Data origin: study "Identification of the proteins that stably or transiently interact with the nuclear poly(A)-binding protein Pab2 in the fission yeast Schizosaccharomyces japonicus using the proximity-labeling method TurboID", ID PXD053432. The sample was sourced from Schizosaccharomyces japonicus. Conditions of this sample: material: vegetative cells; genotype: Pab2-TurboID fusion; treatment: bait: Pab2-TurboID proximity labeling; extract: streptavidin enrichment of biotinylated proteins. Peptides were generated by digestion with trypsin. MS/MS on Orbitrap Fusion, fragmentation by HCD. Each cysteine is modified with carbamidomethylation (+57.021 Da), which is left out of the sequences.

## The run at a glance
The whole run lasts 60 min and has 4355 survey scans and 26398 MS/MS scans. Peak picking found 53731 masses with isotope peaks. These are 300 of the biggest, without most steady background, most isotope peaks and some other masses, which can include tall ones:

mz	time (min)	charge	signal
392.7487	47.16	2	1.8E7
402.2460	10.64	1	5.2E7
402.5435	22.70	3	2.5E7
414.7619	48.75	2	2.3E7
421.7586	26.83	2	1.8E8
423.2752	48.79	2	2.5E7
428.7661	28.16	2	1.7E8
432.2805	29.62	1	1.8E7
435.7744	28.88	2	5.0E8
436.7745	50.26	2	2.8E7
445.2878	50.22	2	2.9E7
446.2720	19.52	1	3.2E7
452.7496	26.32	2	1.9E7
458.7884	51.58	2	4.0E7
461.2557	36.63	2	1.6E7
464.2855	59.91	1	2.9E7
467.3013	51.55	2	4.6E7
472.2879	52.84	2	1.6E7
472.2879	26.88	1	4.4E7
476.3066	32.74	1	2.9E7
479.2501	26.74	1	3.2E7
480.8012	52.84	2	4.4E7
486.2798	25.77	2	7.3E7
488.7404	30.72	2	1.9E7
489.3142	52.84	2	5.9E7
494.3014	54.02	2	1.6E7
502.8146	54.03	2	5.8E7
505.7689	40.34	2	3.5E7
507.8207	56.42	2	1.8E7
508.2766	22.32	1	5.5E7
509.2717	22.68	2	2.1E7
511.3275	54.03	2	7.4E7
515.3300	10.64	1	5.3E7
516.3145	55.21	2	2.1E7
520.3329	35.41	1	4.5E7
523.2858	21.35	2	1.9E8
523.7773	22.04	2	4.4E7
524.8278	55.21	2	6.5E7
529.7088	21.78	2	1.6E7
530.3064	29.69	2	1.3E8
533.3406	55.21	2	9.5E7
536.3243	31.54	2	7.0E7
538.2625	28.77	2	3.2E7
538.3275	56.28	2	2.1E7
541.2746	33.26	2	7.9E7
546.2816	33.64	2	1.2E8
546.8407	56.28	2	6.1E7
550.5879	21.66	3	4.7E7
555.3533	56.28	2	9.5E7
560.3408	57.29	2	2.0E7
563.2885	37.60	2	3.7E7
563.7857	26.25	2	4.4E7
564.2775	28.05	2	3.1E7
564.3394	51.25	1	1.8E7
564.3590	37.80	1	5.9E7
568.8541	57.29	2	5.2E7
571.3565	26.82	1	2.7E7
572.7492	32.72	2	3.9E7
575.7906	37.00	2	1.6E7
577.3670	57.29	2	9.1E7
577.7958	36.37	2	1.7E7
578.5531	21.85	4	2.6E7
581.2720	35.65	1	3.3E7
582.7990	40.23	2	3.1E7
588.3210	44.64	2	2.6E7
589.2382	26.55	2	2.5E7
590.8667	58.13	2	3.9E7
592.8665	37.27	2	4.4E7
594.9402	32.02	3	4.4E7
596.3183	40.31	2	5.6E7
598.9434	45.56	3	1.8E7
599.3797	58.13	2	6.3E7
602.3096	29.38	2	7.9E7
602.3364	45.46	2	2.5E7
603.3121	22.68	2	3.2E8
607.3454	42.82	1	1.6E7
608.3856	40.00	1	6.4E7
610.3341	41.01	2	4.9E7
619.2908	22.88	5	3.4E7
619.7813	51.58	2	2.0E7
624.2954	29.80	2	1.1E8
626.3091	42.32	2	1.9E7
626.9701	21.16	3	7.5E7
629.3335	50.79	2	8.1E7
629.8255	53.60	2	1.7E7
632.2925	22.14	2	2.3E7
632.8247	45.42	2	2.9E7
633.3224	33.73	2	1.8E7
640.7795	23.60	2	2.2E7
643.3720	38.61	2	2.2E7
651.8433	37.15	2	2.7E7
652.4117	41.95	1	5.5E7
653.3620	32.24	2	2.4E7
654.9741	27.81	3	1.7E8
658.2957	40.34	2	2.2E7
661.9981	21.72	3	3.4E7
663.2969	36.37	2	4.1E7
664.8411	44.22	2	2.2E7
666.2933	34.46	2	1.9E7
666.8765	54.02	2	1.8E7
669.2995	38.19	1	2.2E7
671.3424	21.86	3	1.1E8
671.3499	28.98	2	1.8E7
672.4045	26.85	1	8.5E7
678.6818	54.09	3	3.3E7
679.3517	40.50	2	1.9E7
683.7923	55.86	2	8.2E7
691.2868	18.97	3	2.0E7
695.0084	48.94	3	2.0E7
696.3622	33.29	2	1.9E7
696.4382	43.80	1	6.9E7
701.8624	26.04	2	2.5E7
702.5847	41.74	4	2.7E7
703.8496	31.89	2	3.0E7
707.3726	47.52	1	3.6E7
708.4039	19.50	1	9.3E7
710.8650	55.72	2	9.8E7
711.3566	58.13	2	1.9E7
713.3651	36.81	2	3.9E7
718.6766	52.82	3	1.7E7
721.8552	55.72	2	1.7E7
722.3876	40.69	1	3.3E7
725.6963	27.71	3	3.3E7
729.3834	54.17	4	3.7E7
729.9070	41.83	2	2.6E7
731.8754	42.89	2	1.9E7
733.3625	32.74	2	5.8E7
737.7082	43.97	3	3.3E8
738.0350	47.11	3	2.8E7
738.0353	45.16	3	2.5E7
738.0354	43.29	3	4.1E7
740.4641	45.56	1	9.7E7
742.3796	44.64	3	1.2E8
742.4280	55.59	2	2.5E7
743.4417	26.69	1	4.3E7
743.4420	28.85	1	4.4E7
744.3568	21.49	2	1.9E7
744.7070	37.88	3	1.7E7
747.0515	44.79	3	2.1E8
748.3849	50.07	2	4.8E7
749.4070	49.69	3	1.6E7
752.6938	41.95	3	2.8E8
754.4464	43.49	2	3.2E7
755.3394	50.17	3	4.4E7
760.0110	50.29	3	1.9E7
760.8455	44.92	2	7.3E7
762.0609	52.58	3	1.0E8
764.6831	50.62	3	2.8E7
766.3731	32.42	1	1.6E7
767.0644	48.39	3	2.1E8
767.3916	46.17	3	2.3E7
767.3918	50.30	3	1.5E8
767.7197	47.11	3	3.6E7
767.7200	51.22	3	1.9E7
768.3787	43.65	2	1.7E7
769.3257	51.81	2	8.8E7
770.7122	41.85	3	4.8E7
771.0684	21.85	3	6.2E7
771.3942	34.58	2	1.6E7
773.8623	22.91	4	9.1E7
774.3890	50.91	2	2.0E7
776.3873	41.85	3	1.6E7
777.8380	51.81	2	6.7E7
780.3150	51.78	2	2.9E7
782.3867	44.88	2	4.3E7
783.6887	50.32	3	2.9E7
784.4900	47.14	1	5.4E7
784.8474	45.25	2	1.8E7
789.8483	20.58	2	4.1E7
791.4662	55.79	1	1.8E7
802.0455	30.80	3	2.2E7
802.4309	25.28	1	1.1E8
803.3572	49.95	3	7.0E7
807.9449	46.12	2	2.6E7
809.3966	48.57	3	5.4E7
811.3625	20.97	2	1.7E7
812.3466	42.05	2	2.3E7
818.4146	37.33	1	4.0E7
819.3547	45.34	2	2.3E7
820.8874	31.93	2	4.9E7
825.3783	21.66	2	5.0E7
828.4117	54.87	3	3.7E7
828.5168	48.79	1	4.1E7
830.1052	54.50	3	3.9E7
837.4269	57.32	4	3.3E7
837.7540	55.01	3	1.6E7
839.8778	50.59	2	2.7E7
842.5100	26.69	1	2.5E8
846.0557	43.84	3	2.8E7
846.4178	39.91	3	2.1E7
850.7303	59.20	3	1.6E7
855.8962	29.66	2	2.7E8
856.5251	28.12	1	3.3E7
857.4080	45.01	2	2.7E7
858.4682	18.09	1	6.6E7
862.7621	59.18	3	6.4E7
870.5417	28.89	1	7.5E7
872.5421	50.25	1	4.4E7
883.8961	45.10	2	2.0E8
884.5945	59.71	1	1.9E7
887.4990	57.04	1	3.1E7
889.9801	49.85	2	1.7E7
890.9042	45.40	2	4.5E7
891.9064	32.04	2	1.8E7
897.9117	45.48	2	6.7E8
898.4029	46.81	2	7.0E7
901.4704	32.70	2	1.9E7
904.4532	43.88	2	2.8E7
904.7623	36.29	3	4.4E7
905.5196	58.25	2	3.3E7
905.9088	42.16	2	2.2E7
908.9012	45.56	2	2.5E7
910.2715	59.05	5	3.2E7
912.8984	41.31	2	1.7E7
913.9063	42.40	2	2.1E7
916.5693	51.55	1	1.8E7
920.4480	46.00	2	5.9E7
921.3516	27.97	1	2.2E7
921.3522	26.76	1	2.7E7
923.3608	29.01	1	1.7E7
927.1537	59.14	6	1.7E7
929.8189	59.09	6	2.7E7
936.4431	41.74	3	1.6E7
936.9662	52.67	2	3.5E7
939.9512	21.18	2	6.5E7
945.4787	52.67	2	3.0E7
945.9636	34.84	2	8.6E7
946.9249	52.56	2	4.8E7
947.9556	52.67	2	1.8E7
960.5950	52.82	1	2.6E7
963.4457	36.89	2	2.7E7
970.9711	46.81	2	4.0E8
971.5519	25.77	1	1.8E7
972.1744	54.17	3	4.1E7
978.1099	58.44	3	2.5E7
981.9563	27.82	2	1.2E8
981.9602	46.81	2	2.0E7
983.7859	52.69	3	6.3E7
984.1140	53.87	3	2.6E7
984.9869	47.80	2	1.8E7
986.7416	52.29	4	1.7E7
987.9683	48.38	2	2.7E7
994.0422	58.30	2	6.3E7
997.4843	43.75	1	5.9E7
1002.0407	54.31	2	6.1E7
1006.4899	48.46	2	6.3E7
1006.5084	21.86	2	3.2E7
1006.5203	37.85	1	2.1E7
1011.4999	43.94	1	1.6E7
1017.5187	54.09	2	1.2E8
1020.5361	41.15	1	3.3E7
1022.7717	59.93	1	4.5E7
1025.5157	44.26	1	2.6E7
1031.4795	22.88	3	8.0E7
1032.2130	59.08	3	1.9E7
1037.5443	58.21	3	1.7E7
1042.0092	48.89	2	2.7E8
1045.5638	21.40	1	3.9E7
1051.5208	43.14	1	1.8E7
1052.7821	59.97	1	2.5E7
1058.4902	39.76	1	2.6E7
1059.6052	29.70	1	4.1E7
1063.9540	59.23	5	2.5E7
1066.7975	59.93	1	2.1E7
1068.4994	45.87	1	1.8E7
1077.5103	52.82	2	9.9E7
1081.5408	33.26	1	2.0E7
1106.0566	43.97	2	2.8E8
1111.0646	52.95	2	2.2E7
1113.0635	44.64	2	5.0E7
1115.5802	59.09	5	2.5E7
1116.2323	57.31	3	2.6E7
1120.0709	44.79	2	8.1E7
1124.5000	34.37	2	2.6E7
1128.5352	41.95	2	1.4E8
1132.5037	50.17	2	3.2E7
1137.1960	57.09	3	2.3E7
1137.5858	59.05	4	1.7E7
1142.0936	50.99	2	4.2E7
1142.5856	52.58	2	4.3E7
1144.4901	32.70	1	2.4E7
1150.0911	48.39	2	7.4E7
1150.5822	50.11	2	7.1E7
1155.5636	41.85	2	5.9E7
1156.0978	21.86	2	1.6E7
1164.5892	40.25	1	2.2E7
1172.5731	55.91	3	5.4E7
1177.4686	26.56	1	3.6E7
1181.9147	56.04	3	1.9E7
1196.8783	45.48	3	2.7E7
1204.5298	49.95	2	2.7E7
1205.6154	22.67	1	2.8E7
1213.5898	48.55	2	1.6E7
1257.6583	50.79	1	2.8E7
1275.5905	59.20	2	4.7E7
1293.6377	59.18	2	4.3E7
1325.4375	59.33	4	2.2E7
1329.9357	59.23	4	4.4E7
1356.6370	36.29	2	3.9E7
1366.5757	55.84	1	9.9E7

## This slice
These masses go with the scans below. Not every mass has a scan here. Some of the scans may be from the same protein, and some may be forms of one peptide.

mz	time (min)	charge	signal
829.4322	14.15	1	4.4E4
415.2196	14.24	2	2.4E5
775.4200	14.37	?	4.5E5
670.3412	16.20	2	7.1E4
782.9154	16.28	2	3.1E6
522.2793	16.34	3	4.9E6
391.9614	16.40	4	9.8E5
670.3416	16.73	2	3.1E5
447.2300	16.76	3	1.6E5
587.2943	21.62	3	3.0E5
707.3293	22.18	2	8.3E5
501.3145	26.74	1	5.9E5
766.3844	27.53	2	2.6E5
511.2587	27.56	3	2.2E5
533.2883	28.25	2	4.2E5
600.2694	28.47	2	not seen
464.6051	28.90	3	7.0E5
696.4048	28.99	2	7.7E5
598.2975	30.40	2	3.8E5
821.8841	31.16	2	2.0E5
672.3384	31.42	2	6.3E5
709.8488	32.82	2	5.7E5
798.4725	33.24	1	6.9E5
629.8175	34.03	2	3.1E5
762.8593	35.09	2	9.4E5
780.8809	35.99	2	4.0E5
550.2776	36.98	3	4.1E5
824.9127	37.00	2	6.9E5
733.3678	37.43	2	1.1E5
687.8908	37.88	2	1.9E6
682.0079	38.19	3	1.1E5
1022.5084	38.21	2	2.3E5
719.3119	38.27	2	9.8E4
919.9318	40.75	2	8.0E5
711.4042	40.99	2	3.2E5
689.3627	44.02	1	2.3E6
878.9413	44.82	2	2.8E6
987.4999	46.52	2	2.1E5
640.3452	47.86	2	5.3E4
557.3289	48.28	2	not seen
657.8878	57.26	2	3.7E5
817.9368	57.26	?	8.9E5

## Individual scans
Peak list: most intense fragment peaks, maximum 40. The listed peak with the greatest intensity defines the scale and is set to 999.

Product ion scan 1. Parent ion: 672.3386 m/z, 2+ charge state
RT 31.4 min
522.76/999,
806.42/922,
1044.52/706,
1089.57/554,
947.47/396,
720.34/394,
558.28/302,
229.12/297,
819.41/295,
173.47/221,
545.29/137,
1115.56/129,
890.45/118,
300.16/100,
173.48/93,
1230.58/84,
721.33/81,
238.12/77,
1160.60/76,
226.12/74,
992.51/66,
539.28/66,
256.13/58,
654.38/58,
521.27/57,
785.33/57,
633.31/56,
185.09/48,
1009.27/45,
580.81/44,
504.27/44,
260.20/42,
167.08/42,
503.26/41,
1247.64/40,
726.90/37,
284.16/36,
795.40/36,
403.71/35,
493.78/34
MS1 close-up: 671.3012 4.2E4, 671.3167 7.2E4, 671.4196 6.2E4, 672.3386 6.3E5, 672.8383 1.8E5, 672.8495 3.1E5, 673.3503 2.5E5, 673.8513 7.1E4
Putative peptide: IDAPGAVSEDELK
Chance of being right: 99%
Peak assignments: 226.12 internal APG, 229.12 b2, 260.20 y2, 300.16 b3, 504.27 y4, 522.76 y10²⁺, 558.28 y11²⁺, 633.31 y5, 720.34 y6, 819.41 y7, 890.45 y8, 947.47 y9, 1044.52 y10, 1115.56 y11, 1230.58 y12

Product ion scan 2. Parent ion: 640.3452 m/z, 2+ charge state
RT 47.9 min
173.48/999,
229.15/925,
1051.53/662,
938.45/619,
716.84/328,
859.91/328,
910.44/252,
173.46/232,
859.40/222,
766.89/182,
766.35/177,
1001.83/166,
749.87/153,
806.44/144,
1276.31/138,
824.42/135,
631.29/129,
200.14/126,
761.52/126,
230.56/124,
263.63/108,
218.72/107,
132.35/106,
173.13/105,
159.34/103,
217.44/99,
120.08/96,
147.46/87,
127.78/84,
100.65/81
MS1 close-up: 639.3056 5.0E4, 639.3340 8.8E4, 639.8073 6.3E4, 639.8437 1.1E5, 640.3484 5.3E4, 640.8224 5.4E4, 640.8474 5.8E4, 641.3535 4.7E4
Putative peptide: AVHINTGMNLPL
Chance of being right: 85%
Peak assignments: 229.15 y2, 824.42 b8, 938.45 b9, 1051.53 b10

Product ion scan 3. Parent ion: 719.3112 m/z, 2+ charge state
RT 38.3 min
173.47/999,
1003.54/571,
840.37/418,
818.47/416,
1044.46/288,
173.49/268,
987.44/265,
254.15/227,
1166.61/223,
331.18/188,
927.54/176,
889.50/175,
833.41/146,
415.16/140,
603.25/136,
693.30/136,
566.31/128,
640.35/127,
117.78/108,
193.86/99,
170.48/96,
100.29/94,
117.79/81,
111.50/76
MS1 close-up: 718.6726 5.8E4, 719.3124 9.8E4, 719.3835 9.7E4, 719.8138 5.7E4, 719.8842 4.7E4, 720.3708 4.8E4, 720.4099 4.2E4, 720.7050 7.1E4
Putative peptide: EYTGFFDQTSDK
Chance of being right: 90%
Peak assignments: 693.30 y6, 840.37 y7, 987.44 y8, 1044.46 y9

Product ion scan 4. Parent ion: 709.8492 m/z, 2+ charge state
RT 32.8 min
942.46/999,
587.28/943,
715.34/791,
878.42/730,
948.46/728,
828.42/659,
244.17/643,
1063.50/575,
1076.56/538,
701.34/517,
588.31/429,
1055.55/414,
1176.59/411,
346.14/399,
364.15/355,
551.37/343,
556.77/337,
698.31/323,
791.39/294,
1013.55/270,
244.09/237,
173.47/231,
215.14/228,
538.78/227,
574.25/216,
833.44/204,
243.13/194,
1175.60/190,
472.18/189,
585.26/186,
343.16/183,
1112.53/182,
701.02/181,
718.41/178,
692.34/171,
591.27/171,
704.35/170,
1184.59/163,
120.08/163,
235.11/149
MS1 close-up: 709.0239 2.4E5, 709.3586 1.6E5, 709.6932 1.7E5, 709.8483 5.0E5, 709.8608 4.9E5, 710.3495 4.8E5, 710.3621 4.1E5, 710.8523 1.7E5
Putative peptide: FSELNLQGGNDPK
Chance of being right: 99%
Peak assignments: 120.08 Imm-F, 215.14 internal EL-CO, 235.11 b2, 243.13 internal EL, 244.17 y2, 346.14 b3-H2O, 364.15 b3, 574.25 b5-NH3, 587.28 y6, 591.27 b5, 698.31 y7-NH3, 701.34 precursor-NH3²⁺, 704.35 b6, 715.34 y7, 828.42 y8, 942.46 y9, 1055.55 y10, 1184.59 y11

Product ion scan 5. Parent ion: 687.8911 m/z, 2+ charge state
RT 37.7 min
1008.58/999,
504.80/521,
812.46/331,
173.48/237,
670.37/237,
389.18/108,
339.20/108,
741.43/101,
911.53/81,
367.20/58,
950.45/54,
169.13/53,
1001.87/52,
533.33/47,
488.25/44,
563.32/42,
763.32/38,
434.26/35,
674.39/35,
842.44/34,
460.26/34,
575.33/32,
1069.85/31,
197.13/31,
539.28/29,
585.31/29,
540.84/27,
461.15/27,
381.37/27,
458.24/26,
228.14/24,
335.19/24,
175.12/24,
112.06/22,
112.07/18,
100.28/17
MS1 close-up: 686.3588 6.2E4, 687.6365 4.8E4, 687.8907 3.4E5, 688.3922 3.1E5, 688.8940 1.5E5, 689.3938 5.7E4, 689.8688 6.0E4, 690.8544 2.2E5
Putative peptide: [-17.0265]-QAALPVAAHVVSTK
Chance of being right: 99%
Peak assignments: 169.13 internal PV-CO, 197.13 internal PV, 335.19 y3, 339.20 a4, 367.20 b4, 434.26 y4, 504.80 y10²⁺, 533.33 y5, 563.32 b6, 741.43 y7, 812.46 y8, 842.44 b9, 911.53 y9, 1008.58 y10

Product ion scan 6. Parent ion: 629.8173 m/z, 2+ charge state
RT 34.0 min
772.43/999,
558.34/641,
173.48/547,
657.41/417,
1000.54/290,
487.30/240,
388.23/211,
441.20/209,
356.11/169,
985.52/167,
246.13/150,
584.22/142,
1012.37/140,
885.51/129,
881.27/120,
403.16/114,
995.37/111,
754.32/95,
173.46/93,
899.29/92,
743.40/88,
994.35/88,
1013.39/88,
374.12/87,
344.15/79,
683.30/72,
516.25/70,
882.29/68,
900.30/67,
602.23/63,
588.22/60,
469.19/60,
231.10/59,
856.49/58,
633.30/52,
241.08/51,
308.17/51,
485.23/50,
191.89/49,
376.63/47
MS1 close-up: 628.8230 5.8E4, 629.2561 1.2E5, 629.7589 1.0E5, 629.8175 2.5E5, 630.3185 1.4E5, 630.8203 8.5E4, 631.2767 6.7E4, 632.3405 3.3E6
Putative peptide: EEDIDVAVAAAR
Chance of being right: 99%
Peak assignments: 231.10 a2, 241.08 b2-H2O, 344.15 internal DID, 356.11 b3-H2O, 374.12 b3, 388.23 y4, 469.19 b4-H2O, 487.30 y5, 558.34 y6, 584.22 b5-H2O, 602.23 b5, 657.41 y7, 754.32 b7-H2O, 772.43 y8, 885.51 y9, 1000.54 y10

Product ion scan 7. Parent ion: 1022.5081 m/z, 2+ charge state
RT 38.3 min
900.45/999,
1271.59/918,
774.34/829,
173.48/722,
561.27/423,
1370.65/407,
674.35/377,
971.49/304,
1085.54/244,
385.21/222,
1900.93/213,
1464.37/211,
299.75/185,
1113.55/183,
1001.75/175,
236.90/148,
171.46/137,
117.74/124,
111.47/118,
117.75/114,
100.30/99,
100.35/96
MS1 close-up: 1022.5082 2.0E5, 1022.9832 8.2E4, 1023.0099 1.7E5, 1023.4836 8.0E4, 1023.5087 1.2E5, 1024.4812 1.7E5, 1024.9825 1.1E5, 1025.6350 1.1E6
Putative peptide: VFEGQIVGENAPEISQGNR
Chance of being right: 90%
Peak assignments: 561.27 b5, 674.35 b6, 900.45 y8, 971.49 y9, 1085.54 y10, 1271.59 y12, 1370.65 b13

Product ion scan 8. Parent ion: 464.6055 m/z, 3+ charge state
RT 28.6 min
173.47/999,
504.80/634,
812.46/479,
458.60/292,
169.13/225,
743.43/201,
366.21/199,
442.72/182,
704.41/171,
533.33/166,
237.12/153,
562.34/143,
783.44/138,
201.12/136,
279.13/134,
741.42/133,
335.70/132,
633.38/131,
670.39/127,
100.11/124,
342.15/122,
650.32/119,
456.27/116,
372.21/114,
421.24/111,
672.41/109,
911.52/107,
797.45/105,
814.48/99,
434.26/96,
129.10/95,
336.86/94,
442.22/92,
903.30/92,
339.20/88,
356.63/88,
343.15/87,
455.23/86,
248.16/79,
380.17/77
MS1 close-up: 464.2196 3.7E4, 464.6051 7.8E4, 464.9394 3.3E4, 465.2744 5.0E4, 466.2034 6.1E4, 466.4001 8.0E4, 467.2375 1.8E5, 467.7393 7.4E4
Relative to scan 5, the neutral mass is about 17.03 Da heavier. Shared peaks include that scan's y4, y5, y7, y8, y9 and y10²⁺.
Putative peptide: QAALPVAAHVVSTK
Chance of being right: 99%
Peak assignments: 129.10 y1-H2O, 248.16 y2, 335.70 y6²⁺, 339.20 internal PVAA, 366.21 b4-H2O, 421.24 b9-H2O²⁺, 434.26 y4, 456.27 y9²⁺, 458.60 precursor-H2O³⁺, 504.80 y10²⁺, 533.33 y5, 562.34 b6-H2O, 670.39 y6, 704.41 b8-H2O, 741.42 y7, 812.46 y8, 911.52 y9

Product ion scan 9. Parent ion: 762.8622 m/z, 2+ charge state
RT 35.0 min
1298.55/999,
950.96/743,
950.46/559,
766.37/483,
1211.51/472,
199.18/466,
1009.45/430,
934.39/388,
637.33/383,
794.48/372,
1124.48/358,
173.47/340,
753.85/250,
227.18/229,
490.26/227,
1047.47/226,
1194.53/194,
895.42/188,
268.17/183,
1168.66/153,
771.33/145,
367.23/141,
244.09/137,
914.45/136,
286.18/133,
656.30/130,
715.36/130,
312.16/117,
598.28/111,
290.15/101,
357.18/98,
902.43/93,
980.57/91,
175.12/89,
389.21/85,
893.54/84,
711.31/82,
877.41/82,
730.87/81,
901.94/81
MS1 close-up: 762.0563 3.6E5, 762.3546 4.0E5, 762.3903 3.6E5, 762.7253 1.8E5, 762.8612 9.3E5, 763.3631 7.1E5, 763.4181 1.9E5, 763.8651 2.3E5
Putative peptide: LLSSDNEEFTVDR
Chance of being right: 99%
Peak assignments: 175.12 y1, 199.18 a2, 227.18 b2, 244.09 internal NE, 290.15 y2, 389.21 y3, 490.26 y4, 637.33 y5, 753.85 precursor-H2O²⁺, 766.37 y6, 877.41 y7-H2O, 895.42 y7, 1009.45 y8, 1124.48 y9, 1211.51 y10, 1298.55 y11

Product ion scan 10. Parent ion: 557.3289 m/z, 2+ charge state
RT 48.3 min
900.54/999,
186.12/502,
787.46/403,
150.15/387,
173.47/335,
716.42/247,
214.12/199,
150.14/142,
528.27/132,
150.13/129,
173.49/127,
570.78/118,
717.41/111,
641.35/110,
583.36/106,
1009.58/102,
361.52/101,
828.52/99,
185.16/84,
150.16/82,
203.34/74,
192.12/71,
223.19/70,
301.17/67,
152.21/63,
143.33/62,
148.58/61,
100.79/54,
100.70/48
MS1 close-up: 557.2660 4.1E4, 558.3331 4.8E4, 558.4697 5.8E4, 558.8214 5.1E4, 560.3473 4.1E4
Putative peptide: NVLADVELIK
Chance of being right: 75%
Peak assignments: 186.12 a2, 214.12 b2, 716.42 y6, 787.46 y7, 900.54 y8

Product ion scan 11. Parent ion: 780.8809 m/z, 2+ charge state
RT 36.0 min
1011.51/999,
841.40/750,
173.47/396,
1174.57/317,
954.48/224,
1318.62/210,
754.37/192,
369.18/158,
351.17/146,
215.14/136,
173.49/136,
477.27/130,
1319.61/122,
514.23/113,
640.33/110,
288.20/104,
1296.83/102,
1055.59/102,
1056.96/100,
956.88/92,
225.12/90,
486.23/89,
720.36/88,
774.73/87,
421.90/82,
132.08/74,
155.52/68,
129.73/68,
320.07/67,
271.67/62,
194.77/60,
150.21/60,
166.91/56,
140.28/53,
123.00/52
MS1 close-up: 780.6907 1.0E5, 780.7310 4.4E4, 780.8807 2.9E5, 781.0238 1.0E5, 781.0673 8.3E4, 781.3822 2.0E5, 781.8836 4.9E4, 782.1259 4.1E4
Putative peptide: ELGSYGLSNYTQTK
Chance of being right: 99%
Peak assignments: 215.14 a2, 225.12 b2-H2O, 369.18 b4-H2O, 477.27 y4, 640.33 y5, 720.36 b7, 754.37 y6, 841.40 y7, 954.48 y8, 1011.51 y9, 1174.57 y10, 1318.62 y12

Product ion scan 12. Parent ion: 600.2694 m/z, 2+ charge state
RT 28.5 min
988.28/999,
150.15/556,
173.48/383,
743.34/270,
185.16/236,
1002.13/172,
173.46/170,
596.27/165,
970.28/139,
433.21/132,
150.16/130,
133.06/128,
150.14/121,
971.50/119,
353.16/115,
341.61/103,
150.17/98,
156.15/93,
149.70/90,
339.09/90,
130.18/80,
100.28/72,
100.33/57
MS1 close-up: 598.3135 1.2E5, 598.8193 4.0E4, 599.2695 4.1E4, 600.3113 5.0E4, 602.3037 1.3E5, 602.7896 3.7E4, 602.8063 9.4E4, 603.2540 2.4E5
Putative peptide: [+42.0106]-SAQQFYGNDK
Chance of being right: 90%
Peak assignments: 433.21 y4, 596.27 y5, 743.34 y6

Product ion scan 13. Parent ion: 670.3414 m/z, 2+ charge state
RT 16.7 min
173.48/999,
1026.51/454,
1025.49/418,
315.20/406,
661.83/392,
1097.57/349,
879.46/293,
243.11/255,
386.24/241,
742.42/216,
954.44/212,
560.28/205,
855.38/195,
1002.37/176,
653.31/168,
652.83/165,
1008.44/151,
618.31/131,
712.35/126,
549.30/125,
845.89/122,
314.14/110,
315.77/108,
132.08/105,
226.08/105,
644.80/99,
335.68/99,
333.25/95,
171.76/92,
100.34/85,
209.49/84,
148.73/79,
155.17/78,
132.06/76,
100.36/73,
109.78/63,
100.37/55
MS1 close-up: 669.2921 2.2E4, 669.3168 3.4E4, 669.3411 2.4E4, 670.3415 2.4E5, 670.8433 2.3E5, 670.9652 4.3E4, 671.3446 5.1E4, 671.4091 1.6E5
Putative peptide: NQAFHQEVAPAK
Chance of being right: 99%
Peak assignments: 226.08 b2-NH3, 243.11 b2, 314.14 b3, 315.20 y3, 386.24 y4, 549.30 y10²⁺, 661.83 precursor-NH3²⁺, 742.42 y7, 855.38 b7, 879.46 y8, 954.44 b8, 1008.44 b9-NH3, 1025.49 b9, 1097.57 y10

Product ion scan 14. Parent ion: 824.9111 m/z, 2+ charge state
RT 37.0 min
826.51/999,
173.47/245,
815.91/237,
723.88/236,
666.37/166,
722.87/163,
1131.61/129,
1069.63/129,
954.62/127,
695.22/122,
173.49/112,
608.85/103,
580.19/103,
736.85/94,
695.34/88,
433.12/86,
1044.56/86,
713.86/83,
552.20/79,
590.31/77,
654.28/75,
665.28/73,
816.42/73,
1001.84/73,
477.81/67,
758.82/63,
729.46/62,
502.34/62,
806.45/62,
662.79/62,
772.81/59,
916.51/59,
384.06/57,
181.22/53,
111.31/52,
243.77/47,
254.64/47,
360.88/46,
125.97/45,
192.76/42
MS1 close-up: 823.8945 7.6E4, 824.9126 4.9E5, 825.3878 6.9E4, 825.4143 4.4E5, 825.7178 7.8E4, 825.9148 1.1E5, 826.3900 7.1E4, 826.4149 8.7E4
Putative peptide: SDDDFDKPQVITLR
Chance of being right: 99%
Peak assignments: 433.12 b4, 477.81 y8²⁺, 502.34 y4, 552.20 a5, 580.19 b5, 608.85 y10²⁺, 666.37 y11²⁺, 695.22 b6, 723.88 y12²⁺, 729.46 y6, 815.91 precursor-H2O²⁺, 826.51 y7, 954.62 y8, 1069.63 y9

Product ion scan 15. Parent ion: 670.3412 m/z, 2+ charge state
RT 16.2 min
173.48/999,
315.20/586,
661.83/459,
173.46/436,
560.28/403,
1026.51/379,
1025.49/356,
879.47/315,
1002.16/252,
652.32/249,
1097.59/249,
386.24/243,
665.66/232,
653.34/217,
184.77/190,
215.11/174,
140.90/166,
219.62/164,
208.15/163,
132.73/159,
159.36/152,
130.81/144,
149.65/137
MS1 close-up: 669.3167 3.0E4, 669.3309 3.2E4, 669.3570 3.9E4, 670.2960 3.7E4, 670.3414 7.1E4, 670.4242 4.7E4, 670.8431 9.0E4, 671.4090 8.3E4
Same precursor as scan 13. Shared peaks include that scan's b9, y3, y4, y8 and y10.
Putative peptide: NQAFHQEVAPAK
Chance of being right: 75%
Peak assignments: 215.11 a2, 315.20 y3, 386.24 y4, 661.83 precursor-NH3²⁺, 879.47 y8, 1025.49 b9, 1097.59 y10

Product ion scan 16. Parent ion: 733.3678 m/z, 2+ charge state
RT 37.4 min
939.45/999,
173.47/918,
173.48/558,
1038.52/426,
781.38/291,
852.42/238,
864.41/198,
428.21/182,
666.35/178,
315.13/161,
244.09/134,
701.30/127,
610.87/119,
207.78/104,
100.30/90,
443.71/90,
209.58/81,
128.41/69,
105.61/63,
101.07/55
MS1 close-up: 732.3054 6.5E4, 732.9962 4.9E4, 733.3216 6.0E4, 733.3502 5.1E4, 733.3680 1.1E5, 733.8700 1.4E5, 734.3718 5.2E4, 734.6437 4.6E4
Putative peptide: AGDALVSAN[+0.9840]GASYLR
Chance of being right: 98%
Peak assignments: 101.07 a2, 244.09 b3, 315.13 b4, 428.21 b5, 666.35 y6, 781.38 y7, 852.42 y8, 939.45 y9, 1038.52 y10

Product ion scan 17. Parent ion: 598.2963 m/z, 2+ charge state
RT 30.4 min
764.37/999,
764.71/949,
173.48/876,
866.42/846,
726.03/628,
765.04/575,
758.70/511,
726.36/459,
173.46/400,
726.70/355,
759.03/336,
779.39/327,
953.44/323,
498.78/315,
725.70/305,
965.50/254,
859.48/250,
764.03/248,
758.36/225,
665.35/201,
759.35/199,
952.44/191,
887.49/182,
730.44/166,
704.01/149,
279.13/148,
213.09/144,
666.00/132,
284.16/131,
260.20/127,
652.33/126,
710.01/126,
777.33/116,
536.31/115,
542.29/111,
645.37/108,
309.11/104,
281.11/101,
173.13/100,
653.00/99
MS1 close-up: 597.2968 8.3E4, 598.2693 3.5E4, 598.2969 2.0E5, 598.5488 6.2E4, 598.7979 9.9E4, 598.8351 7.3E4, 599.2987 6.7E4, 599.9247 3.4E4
Putative peptide: ETVSNEEFLK
Chance of being right: 99%
Peak assignments: 213.09 b2-H2O, 260.20 y2, 536.31 y4, 665.35 y5, 779.39 y6, 866.42 y7, 965.50 y8

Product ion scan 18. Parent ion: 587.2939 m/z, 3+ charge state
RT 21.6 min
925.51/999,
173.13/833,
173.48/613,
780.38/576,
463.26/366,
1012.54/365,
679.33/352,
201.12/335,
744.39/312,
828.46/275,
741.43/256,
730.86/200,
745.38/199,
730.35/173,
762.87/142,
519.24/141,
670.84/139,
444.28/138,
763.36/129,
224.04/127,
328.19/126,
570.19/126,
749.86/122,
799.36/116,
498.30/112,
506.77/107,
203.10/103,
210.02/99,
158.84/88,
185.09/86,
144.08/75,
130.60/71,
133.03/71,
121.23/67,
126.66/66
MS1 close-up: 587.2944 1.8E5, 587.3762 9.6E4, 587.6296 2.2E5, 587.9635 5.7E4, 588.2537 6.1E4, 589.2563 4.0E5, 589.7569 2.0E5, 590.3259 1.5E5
Putative peptide: TVTTTDESPSGSVTLHK
Chance of being right: 90%
Peak assignments: 173.13 a2, 201.12 b2, 203.10 internal TT, 463.26 y9²⁺, 498.30 y4, 506.77 y10²⁺, 679.33 y13²⁺, 741.43 y7, 780.38 y15²⁺, 828.46 y8, 925.51 y9, 1012.54 y10

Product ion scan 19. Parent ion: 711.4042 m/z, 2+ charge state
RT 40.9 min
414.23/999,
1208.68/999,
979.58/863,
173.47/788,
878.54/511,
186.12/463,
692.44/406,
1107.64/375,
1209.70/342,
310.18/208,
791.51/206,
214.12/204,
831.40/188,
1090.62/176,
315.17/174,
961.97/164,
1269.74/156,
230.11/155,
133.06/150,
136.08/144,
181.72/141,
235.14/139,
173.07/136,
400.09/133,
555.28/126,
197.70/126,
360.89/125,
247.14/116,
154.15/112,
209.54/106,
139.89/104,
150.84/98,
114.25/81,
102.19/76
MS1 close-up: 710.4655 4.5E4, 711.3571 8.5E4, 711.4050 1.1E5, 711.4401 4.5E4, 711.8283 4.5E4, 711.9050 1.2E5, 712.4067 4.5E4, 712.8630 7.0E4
Putative peptide: NVTQTSVGVLIYK
Chance of being right: 99%
Peak assignments: 136.08 Imm-Y, 186.12 a2, 214.12 b2, 230.11 internal TQ, 310.18 y2, 315.17 b3, 692.44 y6, 791.51 y7, 878.54 y8, 979.58 y9, 1090.62 y10-NH3, 1107.64 y10, 1208.68 y11

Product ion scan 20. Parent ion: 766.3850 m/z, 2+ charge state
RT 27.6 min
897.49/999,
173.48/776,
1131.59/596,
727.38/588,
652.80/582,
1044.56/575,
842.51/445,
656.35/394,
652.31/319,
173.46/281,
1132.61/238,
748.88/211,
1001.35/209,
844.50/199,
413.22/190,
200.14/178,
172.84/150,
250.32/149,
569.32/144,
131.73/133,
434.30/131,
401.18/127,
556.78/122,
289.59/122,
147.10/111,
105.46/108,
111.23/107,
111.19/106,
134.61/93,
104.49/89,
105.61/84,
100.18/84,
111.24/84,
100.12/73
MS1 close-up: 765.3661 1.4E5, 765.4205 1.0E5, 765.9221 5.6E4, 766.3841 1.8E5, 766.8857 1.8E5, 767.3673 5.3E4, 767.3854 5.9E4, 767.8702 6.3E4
Putative peptide: ANNTSFGLASGVHTR
Chance of being right: 99%
Peak assignments: 401.18 b4, 413.22 y3, 569.32 y5, 656.35 y6, 727.38 y7, 897.49 y9, 1044.56 y10, 1131.59 y11

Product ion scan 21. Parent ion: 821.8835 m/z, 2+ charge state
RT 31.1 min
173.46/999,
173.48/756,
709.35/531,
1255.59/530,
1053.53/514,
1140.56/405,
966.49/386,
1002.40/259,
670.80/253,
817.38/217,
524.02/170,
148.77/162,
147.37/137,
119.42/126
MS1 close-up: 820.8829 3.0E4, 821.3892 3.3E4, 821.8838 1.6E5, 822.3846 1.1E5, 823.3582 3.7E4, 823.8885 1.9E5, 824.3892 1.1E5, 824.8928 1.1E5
Putative peptide: GTASADSSGSLGSISSMK
Chance of being right: 90%
Peak assignments: 709.35 y7, 966.49 y10, 1053.53 y11, 1140.56 y12, 1255.59 y13

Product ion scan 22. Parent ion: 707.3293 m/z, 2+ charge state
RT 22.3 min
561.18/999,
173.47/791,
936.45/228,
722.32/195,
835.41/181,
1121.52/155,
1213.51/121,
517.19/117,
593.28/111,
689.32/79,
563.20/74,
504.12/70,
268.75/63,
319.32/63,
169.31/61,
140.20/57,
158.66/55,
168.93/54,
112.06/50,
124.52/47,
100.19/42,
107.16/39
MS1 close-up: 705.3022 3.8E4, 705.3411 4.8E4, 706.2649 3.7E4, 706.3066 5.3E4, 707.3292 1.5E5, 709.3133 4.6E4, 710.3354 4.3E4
Putative peptide: EYGQTIETDTTR
Chance of being right: 90%
Peak assignments: 593.28 y5, 722.32 y6, 835.41 y7, 936.45 y8, 1121.52 y10

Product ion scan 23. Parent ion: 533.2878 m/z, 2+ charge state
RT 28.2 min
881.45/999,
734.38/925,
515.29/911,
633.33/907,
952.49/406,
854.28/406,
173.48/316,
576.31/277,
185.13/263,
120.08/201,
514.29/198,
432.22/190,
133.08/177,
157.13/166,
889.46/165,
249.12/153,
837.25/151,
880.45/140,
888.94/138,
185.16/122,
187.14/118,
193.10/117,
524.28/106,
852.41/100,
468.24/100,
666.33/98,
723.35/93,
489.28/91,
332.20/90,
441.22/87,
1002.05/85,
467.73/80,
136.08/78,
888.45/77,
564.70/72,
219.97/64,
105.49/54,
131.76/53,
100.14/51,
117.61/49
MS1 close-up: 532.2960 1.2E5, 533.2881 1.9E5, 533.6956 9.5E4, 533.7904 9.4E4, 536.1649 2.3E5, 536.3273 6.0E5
Putative peptide: IAFTGSTGVGR
Chance of being right: 99%
Peak assignments: 120.08 Imm-F, 157.13 a2, 185.13 b2, 249.12 internal FT, 332.20 b3, 432.22 y9-H2O²⁺, 441.22 y9²⁺, 467.73 y10-H2O²⁺, 489.28 y5, 524.28 precursor-H2O²⁺, 576.31 y6, 633.33 y7, 734.38 y8, 881.45 y9, 952.49 y10

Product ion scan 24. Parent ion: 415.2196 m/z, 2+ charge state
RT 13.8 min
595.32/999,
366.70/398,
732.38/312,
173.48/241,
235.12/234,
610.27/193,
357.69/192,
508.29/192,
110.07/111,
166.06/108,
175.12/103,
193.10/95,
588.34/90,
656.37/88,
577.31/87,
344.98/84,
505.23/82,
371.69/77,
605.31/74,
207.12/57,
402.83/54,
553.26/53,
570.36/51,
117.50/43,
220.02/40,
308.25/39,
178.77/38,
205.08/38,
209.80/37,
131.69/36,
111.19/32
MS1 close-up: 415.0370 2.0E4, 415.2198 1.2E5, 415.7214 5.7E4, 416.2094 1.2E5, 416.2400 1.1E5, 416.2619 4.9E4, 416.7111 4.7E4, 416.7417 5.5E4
Putative peptide: PHSYGIR
Chance of being right: 95%
Peak assignments: 110.07 Imm-H, 175.12 y1, 207.12 a2, 235.12 b2, 357.69 y6-H2O²⁺, 366.70 y6²⁺, 508.29 y4, 595.32 y5, 732.38 y6

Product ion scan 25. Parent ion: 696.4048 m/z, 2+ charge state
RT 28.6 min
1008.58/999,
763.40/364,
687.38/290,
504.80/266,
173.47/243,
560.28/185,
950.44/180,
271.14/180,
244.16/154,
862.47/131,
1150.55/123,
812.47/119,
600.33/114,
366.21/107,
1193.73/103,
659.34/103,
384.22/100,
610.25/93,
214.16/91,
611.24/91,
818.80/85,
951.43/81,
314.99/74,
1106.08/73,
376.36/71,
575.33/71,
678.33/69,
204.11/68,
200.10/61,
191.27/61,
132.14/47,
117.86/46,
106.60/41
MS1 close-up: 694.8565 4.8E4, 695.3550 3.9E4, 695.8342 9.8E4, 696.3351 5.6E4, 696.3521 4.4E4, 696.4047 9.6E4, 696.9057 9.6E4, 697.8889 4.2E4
Compared with scan 5, this peptide measures about 17.03 Da heavier. Recurring here: scan 5's y8, y10 and y10²⁺. Shifted by that mass: scan 5's b4 to 384.22.
Putative peptide: QAALPVAAHVVSTK
Chance of being right: 90%
Peak assignments: 200.10 b2, 271.14 b3, 366.21 b4-H2O, 384.22 b4, 504.80 y10²⁺, 575.33 internal PVAAHV, 812.47 y8, 1008.58 y10

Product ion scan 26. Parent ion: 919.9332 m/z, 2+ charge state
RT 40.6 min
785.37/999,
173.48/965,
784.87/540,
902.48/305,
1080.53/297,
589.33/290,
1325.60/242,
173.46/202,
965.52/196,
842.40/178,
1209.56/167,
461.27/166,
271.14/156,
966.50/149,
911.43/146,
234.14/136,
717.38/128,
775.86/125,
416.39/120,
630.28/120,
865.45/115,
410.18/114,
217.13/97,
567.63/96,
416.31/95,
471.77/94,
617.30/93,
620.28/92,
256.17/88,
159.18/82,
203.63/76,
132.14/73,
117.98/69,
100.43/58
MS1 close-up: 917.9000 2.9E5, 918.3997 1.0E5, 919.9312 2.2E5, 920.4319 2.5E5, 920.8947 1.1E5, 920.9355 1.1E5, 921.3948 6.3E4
Putative peptide: VGNPFDEDTFQGAQVSK
Chance of being right: 99%
Peak assignments: 234.14 y2, 271.14 b3, 461.27 y4, 589.33 y6, 630.28 b6, 717.38 y7, 775.86 y14-H2O²⁺, 784.87 y14²⁺, 785.37 y14²⁺ isotope, 911.43 precursor-NH3²⁺, 965.52 y9, 1080.53 y10, 1209.56 y11

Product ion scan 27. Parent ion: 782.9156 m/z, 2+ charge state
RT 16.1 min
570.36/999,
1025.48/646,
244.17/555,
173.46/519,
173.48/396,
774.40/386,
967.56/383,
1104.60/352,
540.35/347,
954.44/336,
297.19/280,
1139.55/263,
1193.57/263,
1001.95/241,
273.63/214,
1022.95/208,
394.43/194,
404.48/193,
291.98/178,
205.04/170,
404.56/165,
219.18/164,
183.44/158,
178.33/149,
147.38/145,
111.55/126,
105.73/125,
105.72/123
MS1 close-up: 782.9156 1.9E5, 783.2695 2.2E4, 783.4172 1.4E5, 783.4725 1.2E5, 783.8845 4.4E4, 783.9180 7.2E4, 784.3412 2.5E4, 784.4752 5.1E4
Against scan 13, this peptide measures about 225.15 Da heavier. Shared peaks include that scan's b8 and b9. Moved by the same mass: that scan's y3 to 540.35 (y5 here), y7 to 967.56 (y9 here), y8 to 1104.60 (y10 here).
Putative peptide: NQAFHQEVAPAKPK
Chance of being right: 90%
Peak assignments: 244.17 y2, 297.19 internal PAK, 540.35 y5, 774.40 precursor-NH3²⁺, 954.44 b8, 967.56 y9, 1025.48 b9, 1104.60 y10, 1193.57 b11

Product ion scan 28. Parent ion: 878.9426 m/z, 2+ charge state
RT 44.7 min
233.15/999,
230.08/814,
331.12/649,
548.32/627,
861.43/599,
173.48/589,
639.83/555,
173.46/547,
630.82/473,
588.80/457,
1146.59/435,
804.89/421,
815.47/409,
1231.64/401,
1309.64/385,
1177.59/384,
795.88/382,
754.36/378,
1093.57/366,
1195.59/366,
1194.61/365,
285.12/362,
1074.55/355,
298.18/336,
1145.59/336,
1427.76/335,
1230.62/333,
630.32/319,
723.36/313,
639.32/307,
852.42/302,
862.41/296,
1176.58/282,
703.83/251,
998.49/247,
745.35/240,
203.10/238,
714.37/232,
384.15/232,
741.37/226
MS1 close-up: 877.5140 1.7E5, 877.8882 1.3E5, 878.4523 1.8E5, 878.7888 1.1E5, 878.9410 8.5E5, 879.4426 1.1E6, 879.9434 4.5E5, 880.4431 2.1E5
Putative peptide: DNTPVTLHPVAYDTTI
Chance of being right: 90%
Peak assignments: 230.08 b2, 233.15 y2, 298.18 internal TPV, 331.12 b3, 548.32 internal PVTLH, 703.83 b13-NH3²⁺, 723.36 b7-H2O, 741.37 b7, 861.43 y8-H2O, 998.49 y9-H2O, 1074.55 b10, 1145.59 b11, 1146.59 b11 isotope, 1230.62 y11, 1231.64 y11 isotope

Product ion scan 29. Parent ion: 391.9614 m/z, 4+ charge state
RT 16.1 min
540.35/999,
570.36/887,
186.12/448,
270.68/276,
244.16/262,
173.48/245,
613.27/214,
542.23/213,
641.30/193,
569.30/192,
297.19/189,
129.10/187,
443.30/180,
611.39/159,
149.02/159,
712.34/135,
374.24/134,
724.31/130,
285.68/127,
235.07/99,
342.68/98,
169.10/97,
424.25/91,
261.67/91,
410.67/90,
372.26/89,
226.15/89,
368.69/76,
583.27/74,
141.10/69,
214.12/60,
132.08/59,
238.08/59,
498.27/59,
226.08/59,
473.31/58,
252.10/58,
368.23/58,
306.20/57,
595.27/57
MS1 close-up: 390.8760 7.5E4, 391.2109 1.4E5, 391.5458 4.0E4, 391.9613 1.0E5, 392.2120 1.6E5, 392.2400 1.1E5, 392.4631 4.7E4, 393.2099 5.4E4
Putative peptide: NQAFHQEVAPAKPK
Chance of being right: 90%
Peak assignments: 129.10 y1-H2O, 226.08 b2-NH3, 226.15 y2-H2O, 244.16 y2, 270.68 y5²⁺, 297.19 internal PAK, 306.20 y6²⁺, 368.23 internal APAK, 372.26 y3, 443.30 y4, 540.35 y5, 542.23 internal FHQE, 611.39 y6

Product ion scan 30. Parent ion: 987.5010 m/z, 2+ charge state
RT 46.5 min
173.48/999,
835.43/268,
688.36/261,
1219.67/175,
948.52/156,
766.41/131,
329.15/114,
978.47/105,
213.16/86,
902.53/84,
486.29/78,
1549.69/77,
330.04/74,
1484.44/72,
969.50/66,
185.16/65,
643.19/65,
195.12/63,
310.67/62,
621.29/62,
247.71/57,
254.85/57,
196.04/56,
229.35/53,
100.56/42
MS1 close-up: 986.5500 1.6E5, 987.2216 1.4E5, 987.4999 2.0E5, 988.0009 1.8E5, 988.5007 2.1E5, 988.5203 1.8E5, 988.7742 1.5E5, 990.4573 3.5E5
Putative peptide: NVDNPSGAGTIIFPDTISR
Chance of being right: 90%
Peak assignments: 329.15 b3, 688.36 y6, 766.41 y15²⁺, 835.43 y7, 948.52 y8, 1219.67 y11

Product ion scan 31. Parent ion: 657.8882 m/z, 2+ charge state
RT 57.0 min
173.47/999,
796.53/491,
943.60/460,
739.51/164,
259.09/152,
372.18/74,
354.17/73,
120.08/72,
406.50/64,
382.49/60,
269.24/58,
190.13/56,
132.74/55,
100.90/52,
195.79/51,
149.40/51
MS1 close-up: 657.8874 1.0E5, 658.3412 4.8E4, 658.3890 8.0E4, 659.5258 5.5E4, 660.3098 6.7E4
Putative peptide: EEIFGPVVAIIK
Chance of being right: 90%
Peak assignments: 120.08 Imm-F, 259.09 b2, 354.17 b3-H2O, 372.18 b3, 739.51 y7, 796.53 y8, 943.60 y9

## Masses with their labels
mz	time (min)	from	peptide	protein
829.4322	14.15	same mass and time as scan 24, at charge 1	PHSYGIR	rpl21b
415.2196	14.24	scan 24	PHSYGIR	rpl21b
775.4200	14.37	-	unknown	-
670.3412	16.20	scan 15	NQAFHQEVAPAK (uncertain)	sce3, if the peptide is right
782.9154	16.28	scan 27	NQAFHQEVAPAKPK	sce3
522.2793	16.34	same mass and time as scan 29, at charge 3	NQAFHQEVAPAKPK	sce3
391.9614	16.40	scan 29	NQAFHQEVAPAKPK	sce3
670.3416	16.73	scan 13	NQAFHQEVAPAK	sce3
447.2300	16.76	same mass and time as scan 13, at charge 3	NQAFHQEVAPAK	sce3
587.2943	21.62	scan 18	TVTTTDESPSGSVTLHK	Membrane transporter (B6K158)
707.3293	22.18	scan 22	EYGQTIETDTTR	atd1
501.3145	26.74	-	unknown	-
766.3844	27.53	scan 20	ANNTSFGLASGVHTR	atd1
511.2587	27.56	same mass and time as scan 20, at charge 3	ANNTSFGLASGVHTR	atd1
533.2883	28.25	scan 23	IAFTGSTGVGR	atd1
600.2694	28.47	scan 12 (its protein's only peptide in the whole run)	[+42.0106]-SAQQFYGNDK	uvi15 (rests on one peptide)
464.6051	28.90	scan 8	QAALPVAAHVVSTK	rpl21b
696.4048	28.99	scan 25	QAALPVAAHVVSTK	rpl21b
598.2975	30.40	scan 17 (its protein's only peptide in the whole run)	ETVSNEEFLK	srp14 (rests on one peptide)
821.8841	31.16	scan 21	GTASADSSGSLGSISSMK	Membrane transporter (B6K158)
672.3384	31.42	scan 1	IDAPGAVSEDELK	sar1
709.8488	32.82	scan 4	FSELNLQGGNDPK	not2
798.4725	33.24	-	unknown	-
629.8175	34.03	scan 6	EEDIDVAVAAAR	atd1
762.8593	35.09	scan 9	LLSSDNEEFTVDR	skp1
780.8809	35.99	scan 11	ELGSYGLSNYTQTK	atd1
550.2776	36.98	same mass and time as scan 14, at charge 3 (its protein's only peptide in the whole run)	SDDDFDKPQVITLR	nup85 (rests on one peptide)
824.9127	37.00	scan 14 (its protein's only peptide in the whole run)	SDDDFDKPQVITLR	nup85 (rests on one peptide)
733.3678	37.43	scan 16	AGDALVSAN[+0.9840]GASYLR	sqs1
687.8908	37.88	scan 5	[-17.0265]-QAALPVAAHVVSTK	rpl21b
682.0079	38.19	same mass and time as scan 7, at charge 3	VFEGQIVGENAPEISQGNR	sqs1
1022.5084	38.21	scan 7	VFEGQIVGENAPEISQGNR	sqs1
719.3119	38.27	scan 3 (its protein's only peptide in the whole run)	EYTGFFDQTSDK	vma6 (rests on one peptide)
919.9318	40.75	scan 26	VGNPFDEDTFQGAQVSK	atd1
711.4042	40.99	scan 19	NVTQTSVGVLIYK	rpl21b
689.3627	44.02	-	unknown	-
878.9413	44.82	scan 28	DNTPVTLHPVAYDTTI	rpl21b
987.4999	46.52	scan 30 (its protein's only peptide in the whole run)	NVDNPSGAGTIIFPDTISR	hom3 (rests on one peptide)
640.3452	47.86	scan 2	AVHINTGMNLPL	atd1
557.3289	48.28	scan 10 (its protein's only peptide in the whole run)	NVLADVELIK (uncertain)	nmd3, if the peptide is right (rests on one peptide)
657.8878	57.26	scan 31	EEIFGPVVAIIK	atd1
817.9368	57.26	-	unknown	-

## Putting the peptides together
- Scans 2, 6, 11, 20, 22, 23, 26 and 31: 8 peptides of Aldehyde dehydrogenase (atd1, B6K520). These scans cover residues 62-73, 144-155, 246-256, 336-352, 403-414, 425-439 and 481-506 of its 506 residues.
- Scans 5, 8, 19, 24, 25 and 28: 4 peptides of 60S ribosomal protein L21 (rpl21b, B6JXL3). These scans cover residues 2-8, 66-78 and 131-160 of its 160 residues.
- Scans 7 and 16: 2 peptides of Protein SQS1 (sqs1, B6K1Z4). These scans cover residues 558-572 and 669-687 of its 728 residues.
- Scans 13, 27 and 29: 2 peptides of Transaltion initiation factor (sce3, B6K480). These scans cover residues 271-284 of its 337 residues. Scan 15 may belong here too.
- Scans 18 and 21: 2 peptides of Membrane transporter (SJAG_02780, B6K158). These scans cover residues 26-60 of its 603 residues.